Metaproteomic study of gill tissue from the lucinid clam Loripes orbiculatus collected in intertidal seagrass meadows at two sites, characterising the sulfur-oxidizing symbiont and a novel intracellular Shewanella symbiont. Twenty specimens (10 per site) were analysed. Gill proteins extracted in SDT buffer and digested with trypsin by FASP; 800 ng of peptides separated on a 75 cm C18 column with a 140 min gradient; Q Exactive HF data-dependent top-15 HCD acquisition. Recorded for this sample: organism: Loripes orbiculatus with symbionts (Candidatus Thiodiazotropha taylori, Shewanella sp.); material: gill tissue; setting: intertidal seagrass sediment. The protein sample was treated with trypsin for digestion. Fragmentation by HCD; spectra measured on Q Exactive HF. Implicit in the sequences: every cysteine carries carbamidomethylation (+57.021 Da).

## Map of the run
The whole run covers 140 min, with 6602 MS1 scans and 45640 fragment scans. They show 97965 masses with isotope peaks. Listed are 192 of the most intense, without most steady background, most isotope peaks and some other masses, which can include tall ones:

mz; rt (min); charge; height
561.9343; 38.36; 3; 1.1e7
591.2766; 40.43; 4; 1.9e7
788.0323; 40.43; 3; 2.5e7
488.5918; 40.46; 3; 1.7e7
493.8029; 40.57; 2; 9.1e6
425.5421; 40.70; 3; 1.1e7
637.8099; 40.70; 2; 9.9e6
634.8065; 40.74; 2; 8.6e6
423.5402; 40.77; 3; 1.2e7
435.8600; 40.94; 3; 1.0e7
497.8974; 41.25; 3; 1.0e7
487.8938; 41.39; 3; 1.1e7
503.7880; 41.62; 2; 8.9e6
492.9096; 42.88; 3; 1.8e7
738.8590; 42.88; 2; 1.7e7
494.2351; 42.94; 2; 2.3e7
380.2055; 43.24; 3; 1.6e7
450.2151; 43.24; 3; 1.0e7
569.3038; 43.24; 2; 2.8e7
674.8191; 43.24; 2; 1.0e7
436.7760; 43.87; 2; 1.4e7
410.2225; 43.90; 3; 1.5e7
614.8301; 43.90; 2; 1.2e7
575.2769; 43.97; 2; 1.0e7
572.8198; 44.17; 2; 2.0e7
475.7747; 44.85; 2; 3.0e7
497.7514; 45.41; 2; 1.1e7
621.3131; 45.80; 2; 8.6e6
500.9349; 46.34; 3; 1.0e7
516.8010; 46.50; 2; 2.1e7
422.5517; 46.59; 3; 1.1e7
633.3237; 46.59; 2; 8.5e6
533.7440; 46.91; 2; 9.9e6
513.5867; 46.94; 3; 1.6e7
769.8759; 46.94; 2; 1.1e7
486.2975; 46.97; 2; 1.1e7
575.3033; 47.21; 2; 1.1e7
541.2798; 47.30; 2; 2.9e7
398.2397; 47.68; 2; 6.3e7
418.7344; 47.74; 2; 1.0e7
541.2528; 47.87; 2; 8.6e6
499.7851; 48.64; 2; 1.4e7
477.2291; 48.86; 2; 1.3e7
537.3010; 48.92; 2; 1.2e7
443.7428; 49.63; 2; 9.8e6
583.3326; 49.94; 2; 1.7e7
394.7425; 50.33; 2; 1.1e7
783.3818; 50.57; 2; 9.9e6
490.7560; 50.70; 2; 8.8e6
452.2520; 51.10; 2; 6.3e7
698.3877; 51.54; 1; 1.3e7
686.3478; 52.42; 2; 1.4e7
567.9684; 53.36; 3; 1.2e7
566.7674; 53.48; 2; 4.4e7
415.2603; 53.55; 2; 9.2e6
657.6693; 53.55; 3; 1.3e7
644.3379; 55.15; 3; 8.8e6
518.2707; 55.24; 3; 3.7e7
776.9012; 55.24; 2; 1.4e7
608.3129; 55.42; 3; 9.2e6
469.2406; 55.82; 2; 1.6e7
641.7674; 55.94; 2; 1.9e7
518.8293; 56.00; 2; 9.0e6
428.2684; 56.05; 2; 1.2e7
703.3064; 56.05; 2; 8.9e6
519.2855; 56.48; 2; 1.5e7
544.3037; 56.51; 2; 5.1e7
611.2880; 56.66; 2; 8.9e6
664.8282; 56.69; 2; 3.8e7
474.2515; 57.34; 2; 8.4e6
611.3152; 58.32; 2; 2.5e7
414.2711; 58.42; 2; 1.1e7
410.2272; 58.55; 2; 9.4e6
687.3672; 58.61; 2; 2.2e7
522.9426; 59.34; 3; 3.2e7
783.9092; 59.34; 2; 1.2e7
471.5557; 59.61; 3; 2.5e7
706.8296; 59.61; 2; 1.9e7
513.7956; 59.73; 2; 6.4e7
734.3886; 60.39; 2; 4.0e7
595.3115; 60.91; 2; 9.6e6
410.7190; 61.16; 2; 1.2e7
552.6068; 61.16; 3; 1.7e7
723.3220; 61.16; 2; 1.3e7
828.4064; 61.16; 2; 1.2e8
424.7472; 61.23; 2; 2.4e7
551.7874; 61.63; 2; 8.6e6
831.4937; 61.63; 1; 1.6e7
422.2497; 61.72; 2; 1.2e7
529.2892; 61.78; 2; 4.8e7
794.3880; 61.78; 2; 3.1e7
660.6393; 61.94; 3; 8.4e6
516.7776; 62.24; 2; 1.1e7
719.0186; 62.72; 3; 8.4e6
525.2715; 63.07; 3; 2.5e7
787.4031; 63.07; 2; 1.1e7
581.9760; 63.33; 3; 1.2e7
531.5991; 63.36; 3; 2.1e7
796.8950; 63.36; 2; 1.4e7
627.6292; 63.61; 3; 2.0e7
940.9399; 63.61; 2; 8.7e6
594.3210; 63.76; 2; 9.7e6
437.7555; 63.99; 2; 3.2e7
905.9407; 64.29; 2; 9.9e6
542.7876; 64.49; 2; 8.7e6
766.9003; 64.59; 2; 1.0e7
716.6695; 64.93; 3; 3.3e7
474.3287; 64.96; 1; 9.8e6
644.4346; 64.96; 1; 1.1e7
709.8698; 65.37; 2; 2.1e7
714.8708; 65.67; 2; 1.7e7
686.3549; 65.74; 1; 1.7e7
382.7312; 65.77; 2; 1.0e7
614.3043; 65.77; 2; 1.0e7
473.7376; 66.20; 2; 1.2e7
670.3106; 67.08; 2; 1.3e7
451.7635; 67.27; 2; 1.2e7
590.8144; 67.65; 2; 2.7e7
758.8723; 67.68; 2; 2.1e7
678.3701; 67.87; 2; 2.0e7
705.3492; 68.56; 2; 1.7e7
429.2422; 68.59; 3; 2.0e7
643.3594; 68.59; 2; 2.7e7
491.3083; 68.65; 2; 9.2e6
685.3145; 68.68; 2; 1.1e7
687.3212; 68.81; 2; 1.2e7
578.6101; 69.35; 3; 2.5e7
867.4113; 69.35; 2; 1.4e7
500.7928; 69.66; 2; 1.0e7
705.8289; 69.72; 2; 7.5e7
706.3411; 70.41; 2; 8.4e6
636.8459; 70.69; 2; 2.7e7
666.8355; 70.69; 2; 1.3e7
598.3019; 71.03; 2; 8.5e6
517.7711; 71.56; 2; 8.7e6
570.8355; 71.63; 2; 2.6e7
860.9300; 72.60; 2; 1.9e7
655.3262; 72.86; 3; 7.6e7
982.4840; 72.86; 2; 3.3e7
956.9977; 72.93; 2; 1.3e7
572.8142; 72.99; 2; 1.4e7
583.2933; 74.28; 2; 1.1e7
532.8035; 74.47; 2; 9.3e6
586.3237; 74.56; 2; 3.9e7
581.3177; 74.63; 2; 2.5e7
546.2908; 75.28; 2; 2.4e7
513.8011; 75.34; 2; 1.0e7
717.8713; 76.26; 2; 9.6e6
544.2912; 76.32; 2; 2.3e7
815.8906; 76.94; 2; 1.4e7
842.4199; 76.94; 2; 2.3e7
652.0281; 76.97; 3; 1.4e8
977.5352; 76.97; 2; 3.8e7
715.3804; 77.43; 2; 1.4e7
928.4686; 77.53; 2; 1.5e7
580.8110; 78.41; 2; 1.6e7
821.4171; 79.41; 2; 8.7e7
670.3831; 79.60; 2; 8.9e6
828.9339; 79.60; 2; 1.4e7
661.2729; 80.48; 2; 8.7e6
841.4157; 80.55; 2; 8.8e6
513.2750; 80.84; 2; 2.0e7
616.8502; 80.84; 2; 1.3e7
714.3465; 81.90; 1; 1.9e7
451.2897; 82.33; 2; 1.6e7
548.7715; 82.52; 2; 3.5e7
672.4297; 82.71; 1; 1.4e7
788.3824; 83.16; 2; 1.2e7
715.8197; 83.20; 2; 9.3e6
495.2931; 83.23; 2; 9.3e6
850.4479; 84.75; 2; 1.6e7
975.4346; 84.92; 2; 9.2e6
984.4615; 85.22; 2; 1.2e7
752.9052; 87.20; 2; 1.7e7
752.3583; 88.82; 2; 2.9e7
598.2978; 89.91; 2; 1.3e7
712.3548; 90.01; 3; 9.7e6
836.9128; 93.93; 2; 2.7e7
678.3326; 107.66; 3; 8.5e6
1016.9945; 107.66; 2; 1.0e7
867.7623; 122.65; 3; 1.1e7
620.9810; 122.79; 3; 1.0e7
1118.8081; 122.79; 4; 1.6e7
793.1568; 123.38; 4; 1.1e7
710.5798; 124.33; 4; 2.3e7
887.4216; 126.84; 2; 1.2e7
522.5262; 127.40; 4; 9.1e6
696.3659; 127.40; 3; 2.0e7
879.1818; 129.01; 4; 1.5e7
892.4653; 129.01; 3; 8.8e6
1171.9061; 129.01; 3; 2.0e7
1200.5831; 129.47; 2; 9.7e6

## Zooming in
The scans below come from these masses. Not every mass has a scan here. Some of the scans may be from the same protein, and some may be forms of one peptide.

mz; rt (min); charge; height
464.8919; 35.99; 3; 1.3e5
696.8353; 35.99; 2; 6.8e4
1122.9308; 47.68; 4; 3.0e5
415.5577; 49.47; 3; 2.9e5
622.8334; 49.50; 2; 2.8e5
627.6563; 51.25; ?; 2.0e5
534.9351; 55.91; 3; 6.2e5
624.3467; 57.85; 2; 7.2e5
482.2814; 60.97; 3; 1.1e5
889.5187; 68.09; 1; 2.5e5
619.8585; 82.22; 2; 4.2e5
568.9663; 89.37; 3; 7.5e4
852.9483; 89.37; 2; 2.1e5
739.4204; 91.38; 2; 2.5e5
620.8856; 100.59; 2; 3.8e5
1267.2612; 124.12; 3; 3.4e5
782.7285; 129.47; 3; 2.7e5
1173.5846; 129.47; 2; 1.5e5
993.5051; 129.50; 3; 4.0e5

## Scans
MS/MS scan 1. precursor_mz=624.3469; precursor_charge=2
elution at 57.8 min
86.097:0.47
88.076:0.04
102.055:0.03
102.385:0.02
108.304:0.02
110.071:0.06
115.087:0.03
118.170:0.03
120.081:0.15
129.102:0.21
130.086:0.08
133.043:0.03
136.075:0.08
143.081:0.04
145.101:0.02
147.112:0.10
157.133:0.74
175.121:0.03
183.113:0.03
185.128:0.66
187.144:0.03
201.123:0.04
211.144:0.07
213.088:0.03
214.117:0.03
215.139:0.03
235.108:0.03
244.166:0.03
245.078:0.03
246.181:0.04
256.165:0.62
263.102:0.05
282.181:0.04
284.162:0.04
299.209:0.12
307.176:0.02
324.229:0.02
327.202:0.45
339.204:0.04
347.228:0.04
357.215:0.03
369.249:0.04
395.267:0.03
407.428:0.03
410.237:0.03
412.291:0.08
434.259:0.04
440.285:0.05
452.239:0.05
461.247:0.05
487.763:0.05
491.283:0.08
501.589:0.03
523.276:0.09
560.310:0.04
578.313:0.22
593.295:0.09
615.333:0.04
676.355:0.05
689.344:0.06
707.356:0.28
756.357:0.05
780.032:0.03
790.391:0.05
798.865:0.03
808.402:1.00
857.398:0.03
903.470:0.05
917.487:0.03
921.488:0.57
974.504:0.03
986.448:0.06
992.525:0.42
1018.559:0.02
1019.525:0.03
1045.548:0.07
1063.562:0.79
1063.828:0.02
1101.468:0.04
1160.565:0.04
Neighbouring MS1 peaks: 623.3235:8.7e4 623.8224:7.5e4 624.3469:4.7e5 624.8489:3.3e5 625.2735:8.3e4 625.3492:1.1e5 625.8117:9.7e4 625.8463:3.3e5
Sequence: AIAALTESGSTVK
Probability correct: 99%
Interpreted peaks: 808.40: y8, 1063.56: y11, 157.13: a2, 185.13: b2, 256.17: b3, 921.49: y9, 86.10: Imm-L/I, 327.20: b4, 992.53: y10, 707.36: y7, 578.31: y6, 129.10: y1-H2O, 299.21: a4, 147.11: y1, 523.28: y11-H2O^2, 130.09: y1-NH3, 491.28: y5, 412.29: a5, 1045.55: y11-H2O, 689.34: y7-H2O, 461.25: y9^2, 440.29: b5, 487.76: y10-H2O^2, 903.47: y9-H2O, 790.39: y8-H2O, 452.24: y9-H2O^2, 434.26: y4, 143.08: int(AA), 615.33: precursor-H2O^2, 369.25: int(IAAL), 347.23: y3, 246.18: y2, 201.12: int(TV), 102.06: Imm-E, 974.50: y10-H2O, 187.14: int(LT-CO), 183.11: int(TV-H2O), 357.22: int(AALT), 215.14: int(LT), 115.09: int(AA-CO)

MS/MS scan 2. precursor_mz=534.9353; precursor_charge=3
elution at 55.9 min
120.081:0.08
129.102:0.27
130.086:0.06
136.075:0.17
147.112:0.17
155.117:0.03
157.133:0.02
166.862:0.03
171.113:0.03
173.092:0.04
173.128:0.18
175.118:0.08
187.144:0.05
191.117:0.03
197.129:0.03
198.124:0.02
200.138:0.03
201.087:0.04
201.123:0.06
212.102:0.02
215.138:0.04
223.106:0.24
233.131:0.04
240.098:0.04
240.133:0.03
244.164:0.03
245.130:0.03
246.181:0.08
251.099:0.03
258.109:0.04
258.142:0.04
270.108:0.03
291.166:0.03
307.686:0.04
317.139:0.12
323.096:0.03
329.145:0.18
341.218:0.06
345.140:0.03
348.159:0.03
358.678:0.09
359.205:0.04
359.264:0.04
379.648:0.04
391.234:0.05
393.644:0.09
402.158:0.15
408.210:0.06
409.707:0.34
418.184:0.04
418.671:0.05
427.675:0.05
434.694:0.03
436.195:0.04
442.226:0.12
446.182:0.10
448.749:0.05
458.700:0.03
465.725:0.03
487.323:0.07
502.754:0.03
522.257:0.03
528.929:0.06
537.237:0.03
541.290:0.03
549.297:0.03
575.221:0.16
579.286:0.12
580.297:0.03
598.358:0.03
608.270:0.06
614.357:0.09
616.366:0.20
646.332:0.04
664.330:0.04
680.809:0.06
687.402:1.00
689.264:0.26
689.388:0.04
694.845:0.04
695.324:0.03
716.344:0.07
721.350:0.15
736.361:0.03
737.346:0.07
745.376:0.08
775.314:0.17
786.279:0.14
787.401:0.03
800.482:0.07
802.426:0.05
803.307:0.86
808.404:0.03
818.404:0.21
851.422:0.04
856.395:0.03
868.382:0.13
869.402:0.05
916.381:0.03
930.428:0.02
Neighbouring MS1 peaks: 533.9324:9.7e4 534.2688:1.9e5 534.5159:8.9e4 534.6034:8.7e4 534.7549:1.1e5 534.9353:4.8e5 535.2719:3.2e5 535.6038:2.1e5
Sequence: RCEENNIAEQIVK
Probability correct: 99%
Interpreted peaks: 687.40: y6, 803.31: b6, 129.10: y1-H2O, 689.26: b5, 616.37: y5, 329.15: int(AEQ), 775.31: a6, 147.11: y1, 575.22: b4, 402.16: b6^2, 786.28: b6-NH3, 317.14: b2, 442.23: int(IAEQ), 446.18: b3, 393.64: b6-NH3^2, 246.18: y2, 487.32: y4, 800.48: y7, 341.22: int(QIV), 130.09: y1-NH3, 528.93: precursor-H2O^3, 359.26: y3, 201.09: int(AE), 258.11: int(EQ), 240.10: int(EQ-H2O), 418.18: a3, 173.09: int(AE-CO), 598.36: y5-H2O, 244.16: y4^2, 345.14: b5^2, 916.38: b7, 458.70: b7^2

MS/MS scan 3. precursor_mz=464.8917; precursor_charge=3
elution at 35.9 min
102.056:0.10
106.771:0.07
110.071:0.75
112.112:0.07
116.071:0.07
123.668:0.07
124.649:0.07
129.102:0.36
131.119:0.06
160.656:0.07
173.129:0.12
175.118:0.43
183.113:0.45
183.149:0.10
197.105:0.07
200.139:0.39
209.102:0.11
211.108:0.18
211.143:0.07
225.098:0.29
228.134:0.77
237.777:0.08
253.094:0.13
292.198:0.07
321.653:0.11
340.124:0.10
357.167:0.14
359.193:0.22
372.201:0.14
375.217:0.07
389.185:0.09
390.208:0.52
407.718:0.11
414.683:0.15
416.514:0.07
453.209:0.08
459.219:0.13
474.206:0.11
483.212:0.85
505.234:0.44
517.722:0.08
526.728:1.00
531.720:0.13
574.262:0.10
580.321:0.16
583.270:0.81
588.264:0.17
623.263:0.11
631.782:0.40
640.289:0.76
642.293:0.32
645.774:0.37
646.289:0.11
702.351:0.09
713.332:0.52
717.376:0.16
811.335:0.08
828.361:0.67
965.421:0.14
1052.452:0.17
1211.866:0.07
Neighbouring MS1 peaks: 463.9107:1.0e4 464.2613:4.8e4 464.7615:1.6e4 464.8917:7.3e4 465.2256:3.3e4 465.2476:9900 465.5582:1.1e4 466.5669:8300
Sequence: LNLSHDAHDSQR
Probability correct: 99%
Interpreted peaks: 526.73: y9^2, 483.21: y8^2, 583.27: y10^2, 228.13: b2, 640.29: y11^2, 110.07: Imm-H, 828.36: y7, 713.33: y6, 390.21: y3, 505.23: y4, 175.12: y1, 631.78: y11-NH3^2, 200.14: a2, 642.29: y5, 225.10: int(SH), 211.11: b2-NH3, 1052.45: y9, 414.68: y7^2, 357.17: y6^2, 965.42: y8, 372.20: y3-H2O, 253.09: int(HD), 459.22: precursor-NH3^3, 474.21: y8-H2O^2, 321.65: y5^2, 209.10: int(AH), 574.26: y10-H2O^2, 340.12: int(SHD), 389.19: y10^3, 517.72: y9-H2O^2, 453.21: int(LSHD), 811.34: y7-NH3, 197.11: int(SH-CO)

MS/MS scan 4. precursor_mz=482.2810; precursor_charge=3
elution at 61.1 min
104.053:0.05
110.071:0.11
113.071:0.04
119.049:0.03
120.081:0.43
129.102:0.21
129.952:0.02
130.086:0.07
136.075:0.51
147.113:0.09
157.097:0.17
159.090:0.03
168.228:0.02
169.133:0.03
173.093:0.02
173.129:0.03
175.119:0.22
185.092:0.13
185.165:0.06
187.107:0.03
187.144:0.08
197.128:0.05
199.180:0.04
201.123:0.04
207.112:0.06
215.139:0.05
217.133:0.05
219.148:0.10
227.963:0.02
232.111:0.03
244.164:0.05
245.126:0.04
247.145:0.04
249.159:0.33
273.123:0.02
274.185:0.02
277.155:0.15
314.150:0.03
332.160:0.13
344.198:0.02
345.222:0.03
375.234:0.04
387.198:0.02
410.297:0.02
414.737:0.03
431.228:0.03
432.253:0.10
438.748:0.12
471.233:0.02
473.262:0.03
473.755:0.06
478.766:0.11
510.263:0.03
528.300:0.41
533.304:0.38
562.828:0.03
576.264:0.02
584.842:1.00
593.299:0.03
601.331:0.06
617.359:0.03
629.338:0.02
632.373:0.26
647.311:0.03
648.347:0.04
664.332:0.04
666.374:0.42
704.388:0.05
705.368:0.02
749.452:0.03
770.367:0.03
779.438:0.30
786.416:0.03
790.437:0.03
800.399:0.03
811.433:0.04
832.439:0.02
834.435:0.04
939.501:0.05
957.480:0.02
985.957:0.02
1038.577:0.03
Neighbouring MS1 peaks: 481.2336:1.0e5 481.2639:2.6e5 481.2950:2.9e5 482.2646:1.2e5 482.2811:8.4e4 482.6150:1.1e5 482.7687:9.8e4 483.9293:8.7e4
Sequence: LYIVQARPETVR
Probability correct: 99%
Interpreted peaks: 584.84: y10^2, 136.08: Imm-Y, 666.37: y11^2, 528.30: y9^2, 249.16: a2, 175.12: y1, 277.16: b2, 478.77: y8^2, 601.33: y5, 939.50: y8-NH3, 811.43: y7-NH3, 375.23: y3, 201.12: int(TV), 617.36: b5, 173.13: int(TV-CO), 414.74: y7^2, 274.19: y2

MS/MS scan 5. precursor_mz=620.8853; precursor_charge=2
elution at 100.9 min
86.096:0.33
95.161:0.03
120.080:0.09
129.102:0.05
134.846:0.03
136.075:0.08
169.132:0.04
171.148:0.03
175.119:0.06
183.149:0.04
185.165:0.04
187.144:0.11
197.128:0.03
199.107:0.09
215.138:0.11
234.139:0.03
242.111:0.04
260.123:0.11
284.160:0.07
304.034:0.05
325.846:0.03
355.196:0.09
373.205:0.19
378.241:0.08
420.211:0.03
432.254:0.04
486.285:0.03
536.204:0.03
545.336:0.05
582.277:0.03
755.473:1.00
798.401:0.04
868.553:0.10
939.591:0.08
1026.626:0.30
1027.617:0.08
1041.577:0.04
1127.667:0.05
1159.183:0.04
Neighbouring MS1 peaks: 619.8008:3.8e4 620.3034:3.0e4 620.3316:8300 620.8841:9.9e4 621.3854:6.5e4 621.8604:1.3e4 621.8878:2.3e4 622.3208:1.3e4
Sequence: ITSALPILGLSR
Probability correct: 99%
Interpreted peaks: 755.47: y7, 86.10: Imm-L/I, 1026.63: y10, 373.21: b4, 215.14: b2, 260.12: int(TSA), 187.14: a2, 868.55: y8, 355.20: b4-H2O, 939.59: y9, 378.24: y7^2, 284.16: b3-H2O, 175.12: y1, 1127.67: y11, 545.34: y5, 242.11: int(TSA-H2O), 432.25: y4, 197.13: b2-H2O, 486.29: b5

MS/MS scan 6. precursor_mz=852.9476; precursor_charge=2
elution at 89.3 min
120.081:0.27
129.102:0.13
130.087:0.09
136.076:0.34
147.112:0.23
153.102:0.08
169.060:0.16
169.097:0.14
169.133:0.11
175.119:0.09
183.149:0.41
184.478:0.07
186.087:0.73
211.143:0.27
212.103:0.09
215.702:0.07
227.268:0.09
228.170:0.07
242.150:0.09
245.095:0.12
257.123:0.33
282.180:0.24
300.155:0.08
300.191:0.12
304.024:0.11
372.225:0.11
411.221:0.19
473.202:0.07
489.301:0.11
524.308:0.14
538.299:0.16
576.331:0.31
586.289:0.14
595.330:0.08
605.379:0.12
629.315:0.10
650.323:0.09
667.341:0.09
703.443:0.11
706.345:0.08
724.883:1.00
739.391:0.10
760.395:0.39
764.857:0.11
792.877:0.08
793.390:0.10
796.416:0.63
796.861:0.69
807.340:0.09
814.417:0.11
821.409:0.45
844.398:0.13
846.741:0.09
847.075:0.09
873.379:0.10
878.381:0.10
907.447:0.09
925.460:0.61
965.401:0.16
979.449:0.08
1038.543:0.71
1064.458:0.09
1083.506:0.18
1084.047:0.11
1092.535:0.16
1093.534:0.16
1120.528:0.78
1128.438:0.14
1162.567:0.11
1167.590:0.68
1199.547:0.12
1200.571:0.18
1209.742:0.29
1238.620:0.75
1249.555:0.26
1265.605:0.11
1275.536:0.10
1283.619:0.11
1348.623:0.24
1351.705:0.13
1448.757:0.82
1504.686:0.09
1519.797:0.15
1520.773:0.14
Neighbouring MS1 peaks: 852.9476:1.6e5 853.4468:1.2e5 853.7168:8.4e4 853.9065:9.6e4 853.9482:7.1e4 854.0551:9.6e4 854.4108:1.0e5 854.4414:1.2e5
Sequence: GQAPLAELEGYSTQLK
Probability correct: 99%
Interpreted peaks: 724.88: y13^2, 1448.76: y13, 1238.62: y11, 186.09: b2, 1038.54: y9, 1167.59: y10, 796.42: y7, 925.46: y8, 183.15: int(PL-CO), 760.40: y14^2, 136.08: Imm-Y, 257.12: b3, 576.33: y5, 211.14: int(PL), 282.18: int(APL), 147.11: y1, 411.22: int(PLAE), 538.30: b6, 169.06: b2-NH3, 1519.80: y14, 524.31: int(PLAEL), 169.10: int(AP), 1351.71: y12, 129.10: y1-H2O, 1199.55: b12-NH3, 489.30: y4, 739.39: y6, 130.09: y1-NH3, 242.15: int(QL), 667.34: b7, 907.45: y8-H2O, 300.16: int(LEG)

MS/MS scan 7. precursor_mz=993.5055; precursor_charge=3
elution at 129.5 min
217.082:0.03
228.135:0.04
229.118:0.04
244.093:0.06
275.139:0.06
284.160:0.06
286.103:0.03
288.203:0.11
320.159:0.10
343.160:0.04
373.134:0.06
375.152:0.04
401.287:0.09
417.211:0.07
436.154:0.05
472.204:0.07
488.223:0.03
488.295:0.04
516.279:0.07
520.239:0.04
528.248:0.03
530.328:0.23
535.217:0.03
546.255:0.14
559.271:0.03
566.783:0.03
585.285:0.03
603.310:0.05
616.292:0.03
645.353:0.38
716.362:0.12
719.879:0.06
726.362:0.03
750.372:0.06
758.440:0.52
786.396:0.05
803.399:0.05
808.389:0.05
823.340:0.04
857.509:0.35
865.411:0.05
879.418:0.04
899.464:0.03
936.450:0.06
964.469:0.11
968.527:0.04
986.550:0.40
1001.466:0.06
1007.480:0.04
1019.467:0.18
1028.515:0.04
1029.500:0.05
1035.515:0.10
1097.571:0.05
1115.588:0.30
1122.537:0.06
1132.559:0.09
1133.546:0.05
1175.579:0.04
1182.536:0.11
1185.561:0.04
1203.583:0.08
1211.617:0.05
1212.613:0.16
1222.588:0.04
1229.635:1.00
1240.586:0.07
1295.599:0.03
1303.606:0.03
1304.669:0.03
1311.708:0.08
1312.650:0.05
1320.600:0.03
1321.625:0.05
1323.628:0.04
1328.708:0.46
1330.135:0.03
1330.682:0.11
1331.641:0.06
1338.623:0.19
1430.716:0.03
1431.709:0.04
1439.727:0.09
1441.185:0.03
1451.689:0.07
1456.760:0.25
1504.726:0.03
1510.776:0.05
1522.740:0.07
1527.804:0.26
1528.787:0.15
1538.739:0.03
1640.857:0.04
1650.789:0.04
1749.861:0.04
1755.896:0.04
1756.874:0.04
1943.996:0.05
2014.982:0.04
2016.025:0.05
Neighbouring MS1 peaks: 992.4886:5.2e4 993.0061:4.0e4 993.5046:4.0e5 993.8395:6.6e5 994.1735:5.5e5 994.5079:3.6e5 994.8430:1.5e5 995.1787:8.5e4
Sequence: GVYPVSFDVASTDIAQVNEEVIDELLR
Probability correct: 99%
Interpreted peaks: 1229.64: y10, 758.44: y6, 1328.71: y11, 986.55: y8, 645.35: y5, 857.51: y7, 1115.59: y9, 1527.80: y13, 1456.76: y12, 530.33: y4, 1338.62: b13, 1212.61: y10-NH3, 546.26: int(PVSFD), 288.20: y2, 964.47: b9, 1035.52: b10, 320.16: b3, 401.29: y3, 1439.73: y12-NH3, 516.28: b5, 417.21: b4, 472.20: int(VNEE), 1451.69: b14, 1522.74: b15, 719.88: y12-H2O^2, 244.09: int(NE), 284.16: int(PVS), 1122.54: b11, 750.37: b7, 373.13: int(NEE), 603.31: b6, 1211.62: y10-H2O, 1097.57: y9-H2O, 865.41: b8, 1510.78: y13-NH3, 1944.00: y17, 1755.90: y15, 1640.86: y14, 1749.86: b17, 1650.79: b16, 968.53: y8-H2O, 343.16: int(VNE), 375.15: int(ASTD), 228.14: int(QV), 229.12: int(DI), 1320.60: b13-H2O, 217.08: int(TD), 1504.73: b15-H2O

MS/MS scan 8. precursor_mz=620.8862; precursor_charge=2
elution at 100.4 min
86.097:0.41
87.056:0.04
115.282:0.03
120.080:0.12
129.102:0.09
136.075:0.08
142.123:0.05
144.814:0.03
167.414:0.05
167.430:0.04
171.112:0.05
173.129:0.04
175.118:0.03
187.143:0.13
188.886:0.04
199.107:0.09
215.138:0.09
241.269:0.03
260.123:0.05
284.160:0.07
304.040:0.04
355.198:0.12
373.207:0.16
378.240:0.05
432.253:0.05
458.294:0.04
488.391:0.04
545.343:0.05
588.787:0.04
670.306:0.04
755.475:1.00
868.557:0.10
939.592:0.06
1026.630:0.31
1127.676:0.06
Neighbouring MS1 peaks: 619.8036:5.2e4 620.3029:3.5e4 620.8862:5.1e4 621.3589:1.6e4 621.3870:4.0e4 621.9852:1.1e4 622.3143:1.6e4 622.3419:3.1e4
Same precursor as scan 5 and at about the same time. Recurring here: scan 5's y4, y5, y7, y7^2, y8, y9, y10 and y11.
Sequence: ITSALPILGLSR
Probability correct: 99%
Interpreted peaks: 755.48: y7, 86.10: Imm-L/I, 1026.63: y10, 373.21: b4, 187.14: a2, 355.20: b4-H2O, 868.56: y8, 215.14: b2, 284.16: b3-H2O, 939.59: y9, 1127.68: y11, 378.24: y7^2, 545.34: y5, 260.12: int(TSA), 171.11: int(LG), 432.25: y4, 175.12: y1

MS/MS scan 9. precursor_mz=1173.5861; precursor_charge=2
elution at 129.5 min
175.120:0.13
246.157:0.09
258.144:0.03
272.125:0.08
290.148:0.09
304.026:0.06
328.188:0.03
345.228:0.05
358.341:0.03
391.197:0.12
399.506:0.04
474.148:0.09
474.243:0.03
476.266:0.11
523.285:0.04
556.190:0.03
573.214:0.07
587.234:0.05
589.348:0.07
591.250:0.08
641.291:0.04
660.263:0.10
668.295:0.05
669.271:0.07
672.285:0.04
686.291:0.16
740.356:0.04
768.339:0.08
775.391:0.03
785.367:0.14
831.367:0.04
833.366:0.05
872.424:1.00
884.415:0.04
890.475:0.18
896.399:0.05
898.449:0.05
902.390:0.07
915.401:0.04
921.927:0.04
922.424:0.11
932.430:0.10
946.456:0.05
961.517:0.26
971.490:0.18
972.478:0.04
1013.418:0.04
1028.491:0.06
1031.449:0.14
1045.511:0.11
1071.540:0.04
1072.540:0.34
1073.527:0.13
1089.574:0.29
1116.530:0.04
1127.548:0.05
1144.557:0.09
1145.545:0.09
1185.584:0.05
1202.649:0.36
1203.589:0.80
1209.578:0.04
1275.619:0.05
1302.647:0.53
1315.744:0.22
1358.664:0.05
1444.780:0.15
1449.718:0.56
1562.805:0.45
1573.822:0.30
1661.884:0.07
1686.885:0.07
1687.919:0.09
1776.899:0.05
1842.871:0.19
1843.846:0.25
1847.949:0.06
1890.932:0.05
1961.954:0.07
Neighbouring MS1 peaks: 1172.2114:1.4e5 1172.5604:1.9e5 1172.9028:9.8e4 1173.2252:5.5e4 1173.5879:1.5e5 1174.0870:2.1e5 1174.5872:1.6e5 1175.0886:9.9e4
Sequence: AEALDCIEEIIQASDVIMVAR
Probability correct: 99%
Interpreted peaks: 1202.65: y11, 1072.54: y10-NH3, 1573.82: y14, 1089.57: y10, 961.52: y9, 1315.74: y12, 890.48: y8, 1444.78: y13, 1031.45: b9, 175.12: y1, 1073.53: y19^2, 476.27: y4, 660.26: b6, 246.16: y2, 272.13: b3, 1961.95: y17, 589.35: y5, 1686.89: y15, 902.39: b8, 345.23: y3, 1071.54: y10-H2O, 972.48: y17-H2O^2, 1013.42: b9-H2O, 328.19: int(DVI)

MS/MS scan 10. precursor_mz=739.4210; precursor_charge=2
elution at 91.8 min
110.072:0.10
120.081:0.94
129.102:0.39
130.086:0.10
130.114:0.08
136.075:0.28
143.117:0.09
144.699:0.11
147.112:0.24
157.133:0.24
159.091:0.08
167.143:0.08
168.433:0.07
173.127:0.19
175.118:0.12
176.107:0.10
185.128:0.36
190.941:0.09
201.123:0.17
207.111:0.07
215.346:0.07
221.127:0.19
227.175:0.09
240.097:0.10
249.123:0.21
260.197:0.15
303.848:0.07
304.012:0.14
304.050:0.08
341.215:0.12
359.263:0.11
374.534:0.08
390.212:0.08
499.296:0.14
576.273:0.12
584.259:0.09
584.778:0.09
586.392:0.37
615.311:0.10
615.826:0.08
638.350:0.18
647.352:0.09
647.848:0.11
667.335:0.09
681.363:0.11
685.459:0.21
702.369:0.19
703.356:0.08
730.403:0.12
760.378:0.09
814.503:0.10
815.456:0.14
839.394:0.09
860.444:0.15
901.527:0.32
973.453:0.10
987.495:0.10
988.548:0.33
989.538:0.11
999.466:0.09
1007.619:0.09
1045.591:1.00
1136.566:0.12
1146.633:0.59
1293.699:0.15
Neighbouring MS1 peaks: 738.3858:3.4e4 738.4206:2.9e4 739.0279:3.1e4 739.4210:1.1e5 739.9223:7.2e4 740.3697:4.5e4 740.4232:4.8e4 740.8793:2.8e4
Sequence: LAFTGSSEVGGIVLK
Probability correct: 99%
Interpreted peaks: 1045.59: y11, 120.08: Imm-F, 1146.63: y12, 129.10: y1-H2O, 586.39: y6, 185.13: b2, 901.53: y9, 147.11: y1, 157.13: a2, 685.46: y7, 249.12: int(FT), 221.13: int(FT-CO), 638.35: y13-H2O^2, 1293.70: y13, 260.20: y2, 730.40: precursor-H2O^2, 359.26: y3, 647.85: y13^2 M+1, 814.50: y8, 130.09: y1-NH3, 647.35: y13^2

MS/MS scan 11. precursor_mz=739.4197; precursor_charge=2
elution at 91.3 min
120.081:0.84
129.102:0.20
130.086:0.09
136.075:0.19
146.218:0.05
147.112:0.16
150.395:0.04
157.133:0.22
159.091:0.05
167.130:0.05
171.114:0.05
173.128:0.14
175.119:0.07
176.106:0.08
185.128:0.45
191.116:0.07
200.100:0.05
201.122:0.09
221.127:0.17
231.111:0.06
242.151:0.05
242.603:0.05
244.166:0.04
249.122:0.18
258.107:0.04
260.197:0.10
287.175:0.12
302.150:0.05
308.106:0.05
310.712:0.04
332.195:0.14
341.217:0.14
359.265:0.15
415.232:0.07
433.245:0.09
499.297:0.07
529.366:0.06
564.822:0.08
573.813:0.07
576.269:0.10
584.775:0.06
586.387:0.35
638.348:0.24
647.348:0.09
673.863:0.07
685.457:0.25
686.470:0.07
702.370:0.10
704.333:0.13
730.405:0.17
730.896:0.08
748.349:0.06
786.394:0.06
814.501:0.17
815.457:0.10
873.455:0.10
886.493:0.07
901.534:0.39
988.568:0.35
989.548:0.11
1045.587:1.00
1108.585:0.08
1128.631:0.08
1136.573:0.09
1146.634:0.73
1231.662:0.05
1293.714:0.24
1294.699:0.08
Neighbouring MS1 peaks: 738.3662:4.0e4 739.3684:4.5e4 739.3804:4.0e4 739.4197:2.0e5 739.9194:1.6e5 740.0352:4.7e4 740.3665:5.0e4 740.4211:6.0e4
The same precursor as scan 10 and at about the same time. The peaks in common include that scan's y6, y7, y8, y9, y11, y12, y13 and y13^2.
Sequence: LAFTGSSEVGGIVLK
Probability correct: 99%
Interpreted peaks: 1045.59: y11, 120.08: Imm-F, 1146.63: y12, 185.13: b2, 901.53: y9, 586.39: y6, 988.57: y10, 685.46: y7, 1293.71: y13, 638.35: y13-H2O^2, 157.13: a2, 129.10: y1-H2O, 249.12: int(FT), 814.50: y8, 730.41: precursor-H2O^2, 221.13: int(FT-CO), 147.11: y1, 359.27: y3, 332.20: b3, 260.20: y2, 433.25: b4, 647.35: y13^2, 130.09: y1-NH3, 1128.63: y12-H2O, 730.90: precursor-NH3^2, 564.82: y12-H2O^2, 415.23: b4-H2O, 573.81: y12^2, 673.86: y14-H2O^2, 231.11: int(FT-H2O), 529.37: y5, 171.11: int(GI)

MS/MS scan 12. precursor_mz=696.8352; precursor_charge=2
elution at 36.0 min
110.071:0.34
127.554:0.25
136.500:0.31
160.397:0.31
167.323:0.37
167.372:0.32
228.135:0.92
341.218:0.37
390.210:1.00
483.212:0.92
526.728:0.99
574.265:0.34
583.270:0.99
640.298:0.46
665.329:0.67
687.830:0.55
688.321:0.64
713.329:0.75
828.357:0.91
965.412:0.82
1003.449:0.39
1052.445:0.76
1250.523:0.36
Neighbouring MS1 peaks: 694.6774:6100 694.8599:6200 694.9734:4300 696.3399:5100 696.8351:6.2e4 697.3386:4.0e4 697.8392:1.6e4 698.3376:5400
The same neutral mass as scan 3, at another charge and at about the same time. Shared peaks include scan 3's y6, y7, y8, y8^2, y9, y9^2, y10^2 and y11^2.
Sequence: LNLSHDAHDSQR
Probability correct: 99%
Interpreted peaks: 390.21: y3, 526.73: y9^2, 583.27: y10^2, 228.14: b2, 483.21: y8^2, 828.36: y7, 965.41: y8, 1052.45: y9, 713.33: y6, 688.32: precursor-NH3^2, 687.83: precursor-H2O^2, 640.30: y11^2, 1003.45: b9, 341.22: b3, 574.27: y10-H2O^2, 110.07: Imm-H

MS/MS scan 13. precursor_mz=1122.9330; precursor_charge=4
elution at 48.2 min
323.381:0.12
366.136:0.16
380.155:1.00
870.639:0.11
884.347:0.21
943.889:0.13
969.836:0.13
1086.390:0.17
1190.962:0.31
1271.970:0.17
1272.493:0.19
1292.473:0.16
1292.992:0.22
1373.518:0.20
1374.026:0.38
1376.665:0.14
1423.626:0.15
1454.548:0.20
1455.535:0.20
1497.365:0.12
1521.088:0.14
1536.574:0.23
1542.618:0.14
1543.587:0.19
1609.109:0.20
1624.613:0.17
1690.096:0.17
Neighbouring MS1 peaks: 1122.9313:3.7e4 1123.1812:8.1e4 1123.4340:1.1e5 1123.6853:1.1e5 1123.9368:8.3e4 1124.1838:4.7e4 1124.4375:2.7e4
Sequence: no confident match

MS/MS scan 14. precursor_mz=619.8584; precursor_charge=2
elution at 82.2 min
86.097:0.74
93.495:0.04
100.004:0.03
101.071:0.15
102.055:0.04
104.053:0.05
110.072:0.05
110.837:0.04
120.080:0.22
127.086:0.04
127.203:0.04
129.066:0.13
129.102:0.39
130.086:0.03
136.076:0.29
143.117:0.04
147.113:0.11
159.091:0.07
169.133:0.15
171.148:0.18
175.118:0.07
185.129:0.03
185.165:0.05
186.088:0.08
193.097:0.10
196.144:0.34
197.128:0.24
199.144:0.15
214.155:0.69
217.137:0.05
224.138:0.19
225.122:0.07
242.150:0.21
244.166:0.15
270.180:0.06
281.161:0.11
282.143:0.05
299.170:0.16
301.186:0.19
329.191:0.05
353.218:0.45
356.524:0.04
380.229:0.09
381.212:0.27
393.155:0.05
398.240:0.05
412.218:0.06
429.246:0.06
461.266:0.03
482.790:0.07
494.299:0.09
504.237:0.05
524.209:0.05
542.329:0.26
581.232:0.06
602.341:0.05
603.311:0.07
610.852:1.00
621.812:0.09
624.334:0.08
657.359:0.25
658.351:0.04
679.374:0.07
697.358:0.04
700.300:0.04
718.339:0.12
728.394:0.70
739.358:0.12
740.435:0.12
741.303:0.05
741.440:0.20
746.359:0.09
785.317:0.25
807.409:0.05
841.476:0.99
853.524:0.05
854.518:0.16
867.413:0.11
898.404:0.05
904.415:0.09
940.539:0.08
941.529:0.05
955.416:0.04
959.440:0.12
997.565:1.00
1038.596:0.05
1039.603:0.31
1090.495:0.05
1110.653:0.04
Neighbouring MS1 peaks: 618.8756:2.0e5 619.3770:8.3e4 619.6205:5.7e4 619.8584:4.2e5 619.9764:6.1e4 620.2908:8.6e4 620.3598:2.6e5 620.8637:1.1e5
Sequence: QIGVLADLQGPK
Probability correct: 99%
Interpreted peaks: 610.85: precursor-H2O^2, 997.57: y10, 841.48: y8, 86.10: Imm-L/I, 728.39: y7, 214.16: a2, 129.10: y1-H2O, 381.21: b4-NH3, 542.33: y5, 657.36: y6, 242.15: b2, 301.19: y3, 224.14: b2-H2O, 299.17: b3, 101.07: a1, 244.17: y2, 147.11: y1, 281.16: b3-H2O, 494.30: b5-NH3, 380.23: b4-H2O, 940.54: y9, 186.09: int(QG), 225.12: b2-NH3, 679.37: b7-H2O, 429.25: y4, 412.22: y4-NH3, 270.18: int(IGV), 398.24: b4, 282.14: b3-NH3, 1110.65: y11, 185.13: int(LA), 130.09: y1-NH3

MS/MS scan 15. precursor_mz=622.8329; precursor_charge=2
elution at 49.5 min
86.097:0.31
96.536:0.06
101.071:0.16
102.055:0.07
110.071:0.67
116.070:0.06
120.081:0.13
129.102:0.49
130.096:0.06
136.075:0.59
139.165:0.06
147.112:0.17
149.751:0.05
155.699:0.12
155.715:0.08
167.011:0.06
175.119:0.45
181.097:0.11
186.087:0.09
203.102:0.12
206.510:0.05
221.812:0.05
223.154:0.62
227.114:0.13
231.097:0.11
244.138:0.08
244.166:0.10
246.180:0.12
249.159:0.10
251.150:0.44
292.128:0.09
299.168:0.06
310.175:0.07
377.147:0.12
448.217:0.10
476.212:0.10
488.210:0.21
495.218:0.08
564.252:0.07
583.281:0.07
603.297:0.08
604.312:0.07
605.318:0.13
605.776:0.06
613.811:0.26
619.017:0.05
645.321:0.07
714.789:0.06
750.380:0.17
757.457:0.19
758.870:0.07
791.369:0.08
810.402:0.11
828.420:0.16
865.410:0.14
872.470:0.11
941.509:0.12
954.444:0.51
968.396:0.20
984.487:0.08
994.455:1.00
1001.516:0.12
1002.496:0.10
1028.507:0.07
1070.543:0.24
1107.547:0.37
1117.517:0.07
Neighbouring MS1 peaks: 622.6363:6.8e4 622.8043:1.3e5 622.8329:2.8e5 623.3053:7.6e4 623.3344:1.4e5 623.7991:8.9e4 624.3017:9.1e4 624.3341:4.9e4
Sequence: SREDVQLIER
Probability correct: 99%
Interpreted peaks: 175.12: y1, 86.10: Imm-L/I, 1070.54: b9, 488.21: b4, 757.46: y6, 101.07: Imm-Q, 828.42: b7, 227.11: b2-NH3, 941.51: b8, 1001.52: y8, 810.40: b7-H2O, 872.47: y7, 984.49: y8-NH3, 244.14: b2, 102.06: Imm-E

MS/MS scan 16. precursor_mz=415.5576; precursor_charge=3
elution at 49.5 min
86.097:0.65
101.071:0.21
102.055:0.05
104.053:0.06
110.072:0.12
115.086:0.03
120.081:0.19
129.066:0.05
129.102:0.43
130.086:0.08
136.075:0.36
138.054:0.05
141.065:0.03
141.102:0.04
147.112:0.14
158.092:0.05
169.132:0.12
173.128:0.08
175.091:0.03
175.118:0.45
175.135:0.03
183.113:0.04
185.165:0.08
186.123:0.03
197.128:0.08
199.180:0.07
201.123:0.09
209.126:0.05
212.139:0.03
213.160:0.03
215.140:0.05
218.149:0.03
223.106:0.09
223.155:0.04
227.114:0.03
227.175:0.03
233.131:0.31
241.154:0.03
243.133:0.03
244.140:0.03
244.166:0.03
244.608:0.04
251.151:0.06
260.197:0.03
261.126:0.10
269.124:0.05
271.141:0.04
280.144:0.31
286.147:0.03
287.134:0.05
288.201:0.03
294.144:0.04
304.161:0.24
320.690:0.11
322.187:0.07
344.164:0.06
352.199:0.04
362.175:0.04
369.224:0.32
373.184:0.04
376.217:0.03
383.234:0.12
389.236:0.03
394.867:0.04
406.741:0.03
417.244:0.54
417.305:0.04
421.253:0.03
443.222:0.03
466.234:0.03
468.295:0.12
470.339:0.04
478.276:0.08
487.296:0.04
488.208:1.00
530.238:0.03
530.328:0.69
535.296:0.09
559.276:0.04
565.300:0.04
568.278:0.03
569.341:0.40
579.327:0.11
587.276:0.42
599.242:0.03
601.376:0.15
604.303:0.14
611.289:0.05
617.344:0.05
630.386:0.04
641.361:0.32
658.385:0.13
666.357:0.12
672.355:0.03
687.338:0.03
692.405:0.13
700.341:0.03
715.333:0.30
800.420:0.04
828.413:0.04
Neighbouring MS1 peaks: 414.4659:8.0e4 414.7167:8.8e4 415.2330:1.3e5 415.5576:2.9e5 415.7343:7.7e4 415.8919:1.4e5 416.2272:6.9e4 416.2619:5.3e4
The same neutral mass as scan 15, in a different charge state and at about the same time. Recurring here: that scan's b2, b4, b7 and y1.
Sequence: SREDVQLIER
Probability correct: 99%
Interpreted peaks: 488.21: b4, 530.33: y4, 86.10: Imm-L/I, 417.24: y3, 175.12: y1, 587.28: b5, 641.36: y5-NH3, 715.33: b6, 304.16: y2, 101.07: Imm-Q, 658.39: y5, 320.69: y5-H2O^2, 199.18: int(LI-CO), 287.13: y2-NH3, 158.09: y1-NH3, 215.14: int(IE-CO), 209.13: y3^2, 102.06: Imm-E, 828.41: b7, 244.61: b4^2, 294.14: b5^2, 800.42: a7, 373.18: b3, 227.18: int(LI), 243.13: int(IE), 687.34: a6, 286.15: y2-H2O, 244.14: b2, 227.11: b2-NH3

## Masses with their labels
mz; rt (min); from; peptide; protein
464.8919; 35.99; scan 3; LNLSHDAHDSQR; pyk
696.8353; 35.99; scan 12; LNLSHDAHDSQR; pyk
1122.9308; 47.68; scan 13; no label; -
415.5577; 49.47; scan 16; SREDVQLIER; ppsA
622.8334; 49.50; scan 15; SREDVQLIER; ppsA
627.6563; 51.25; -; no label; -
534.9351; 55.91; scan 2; RCEENNIAEQIVK; -
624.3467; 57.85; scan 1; AIAALTESGSTVK; pyk
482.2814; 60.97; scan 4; LYIVQARPETVR; ppsA
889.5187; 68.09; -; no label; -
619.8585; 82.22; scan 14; QIGVLADLQGPK; pyk
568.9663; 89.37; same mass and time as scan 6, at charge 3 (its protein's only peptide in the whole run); GQAPLAELEGYSTQLK; fusA (rests on one peptide)
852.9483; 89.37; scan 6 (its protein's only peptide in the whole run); GQAPLAELEGYSTQLK; fusA (rests on one peptide)
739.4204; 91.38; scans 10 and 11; LAFTGSSEVGGIVLK; -
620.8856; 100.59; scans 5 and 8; ITSALPILGLSR; -
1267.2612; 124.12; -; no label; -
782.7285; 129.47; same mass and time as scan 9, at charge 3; AEALDCIEEIIQASDVIMVAR; pyk
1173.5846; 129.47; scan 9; AEALDCIEEIIQASDVIMVAR; pyk
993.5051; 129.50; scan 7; GVYPVSFDVASTDIAQVNEEVIDELLR; pyk

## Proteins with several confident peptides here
- Scans 1, 3, 7, 9, 12 and 14: 5 peptides of Pyruvate kinase (pyk, A0A9E4N6D8, Candidatus Thiodiazotropha). These scans cover residues 34-45, 61-72, 224-244, 374-386 and 415-441 of its 484 residues.
- Scans 4, 15 and 16: 2 peptides of Phosphoenolpyruvate synthase (ppsA, A0A380BLJ8, Shewanella algae). These scans cover residues 325-346 of its 789 residues.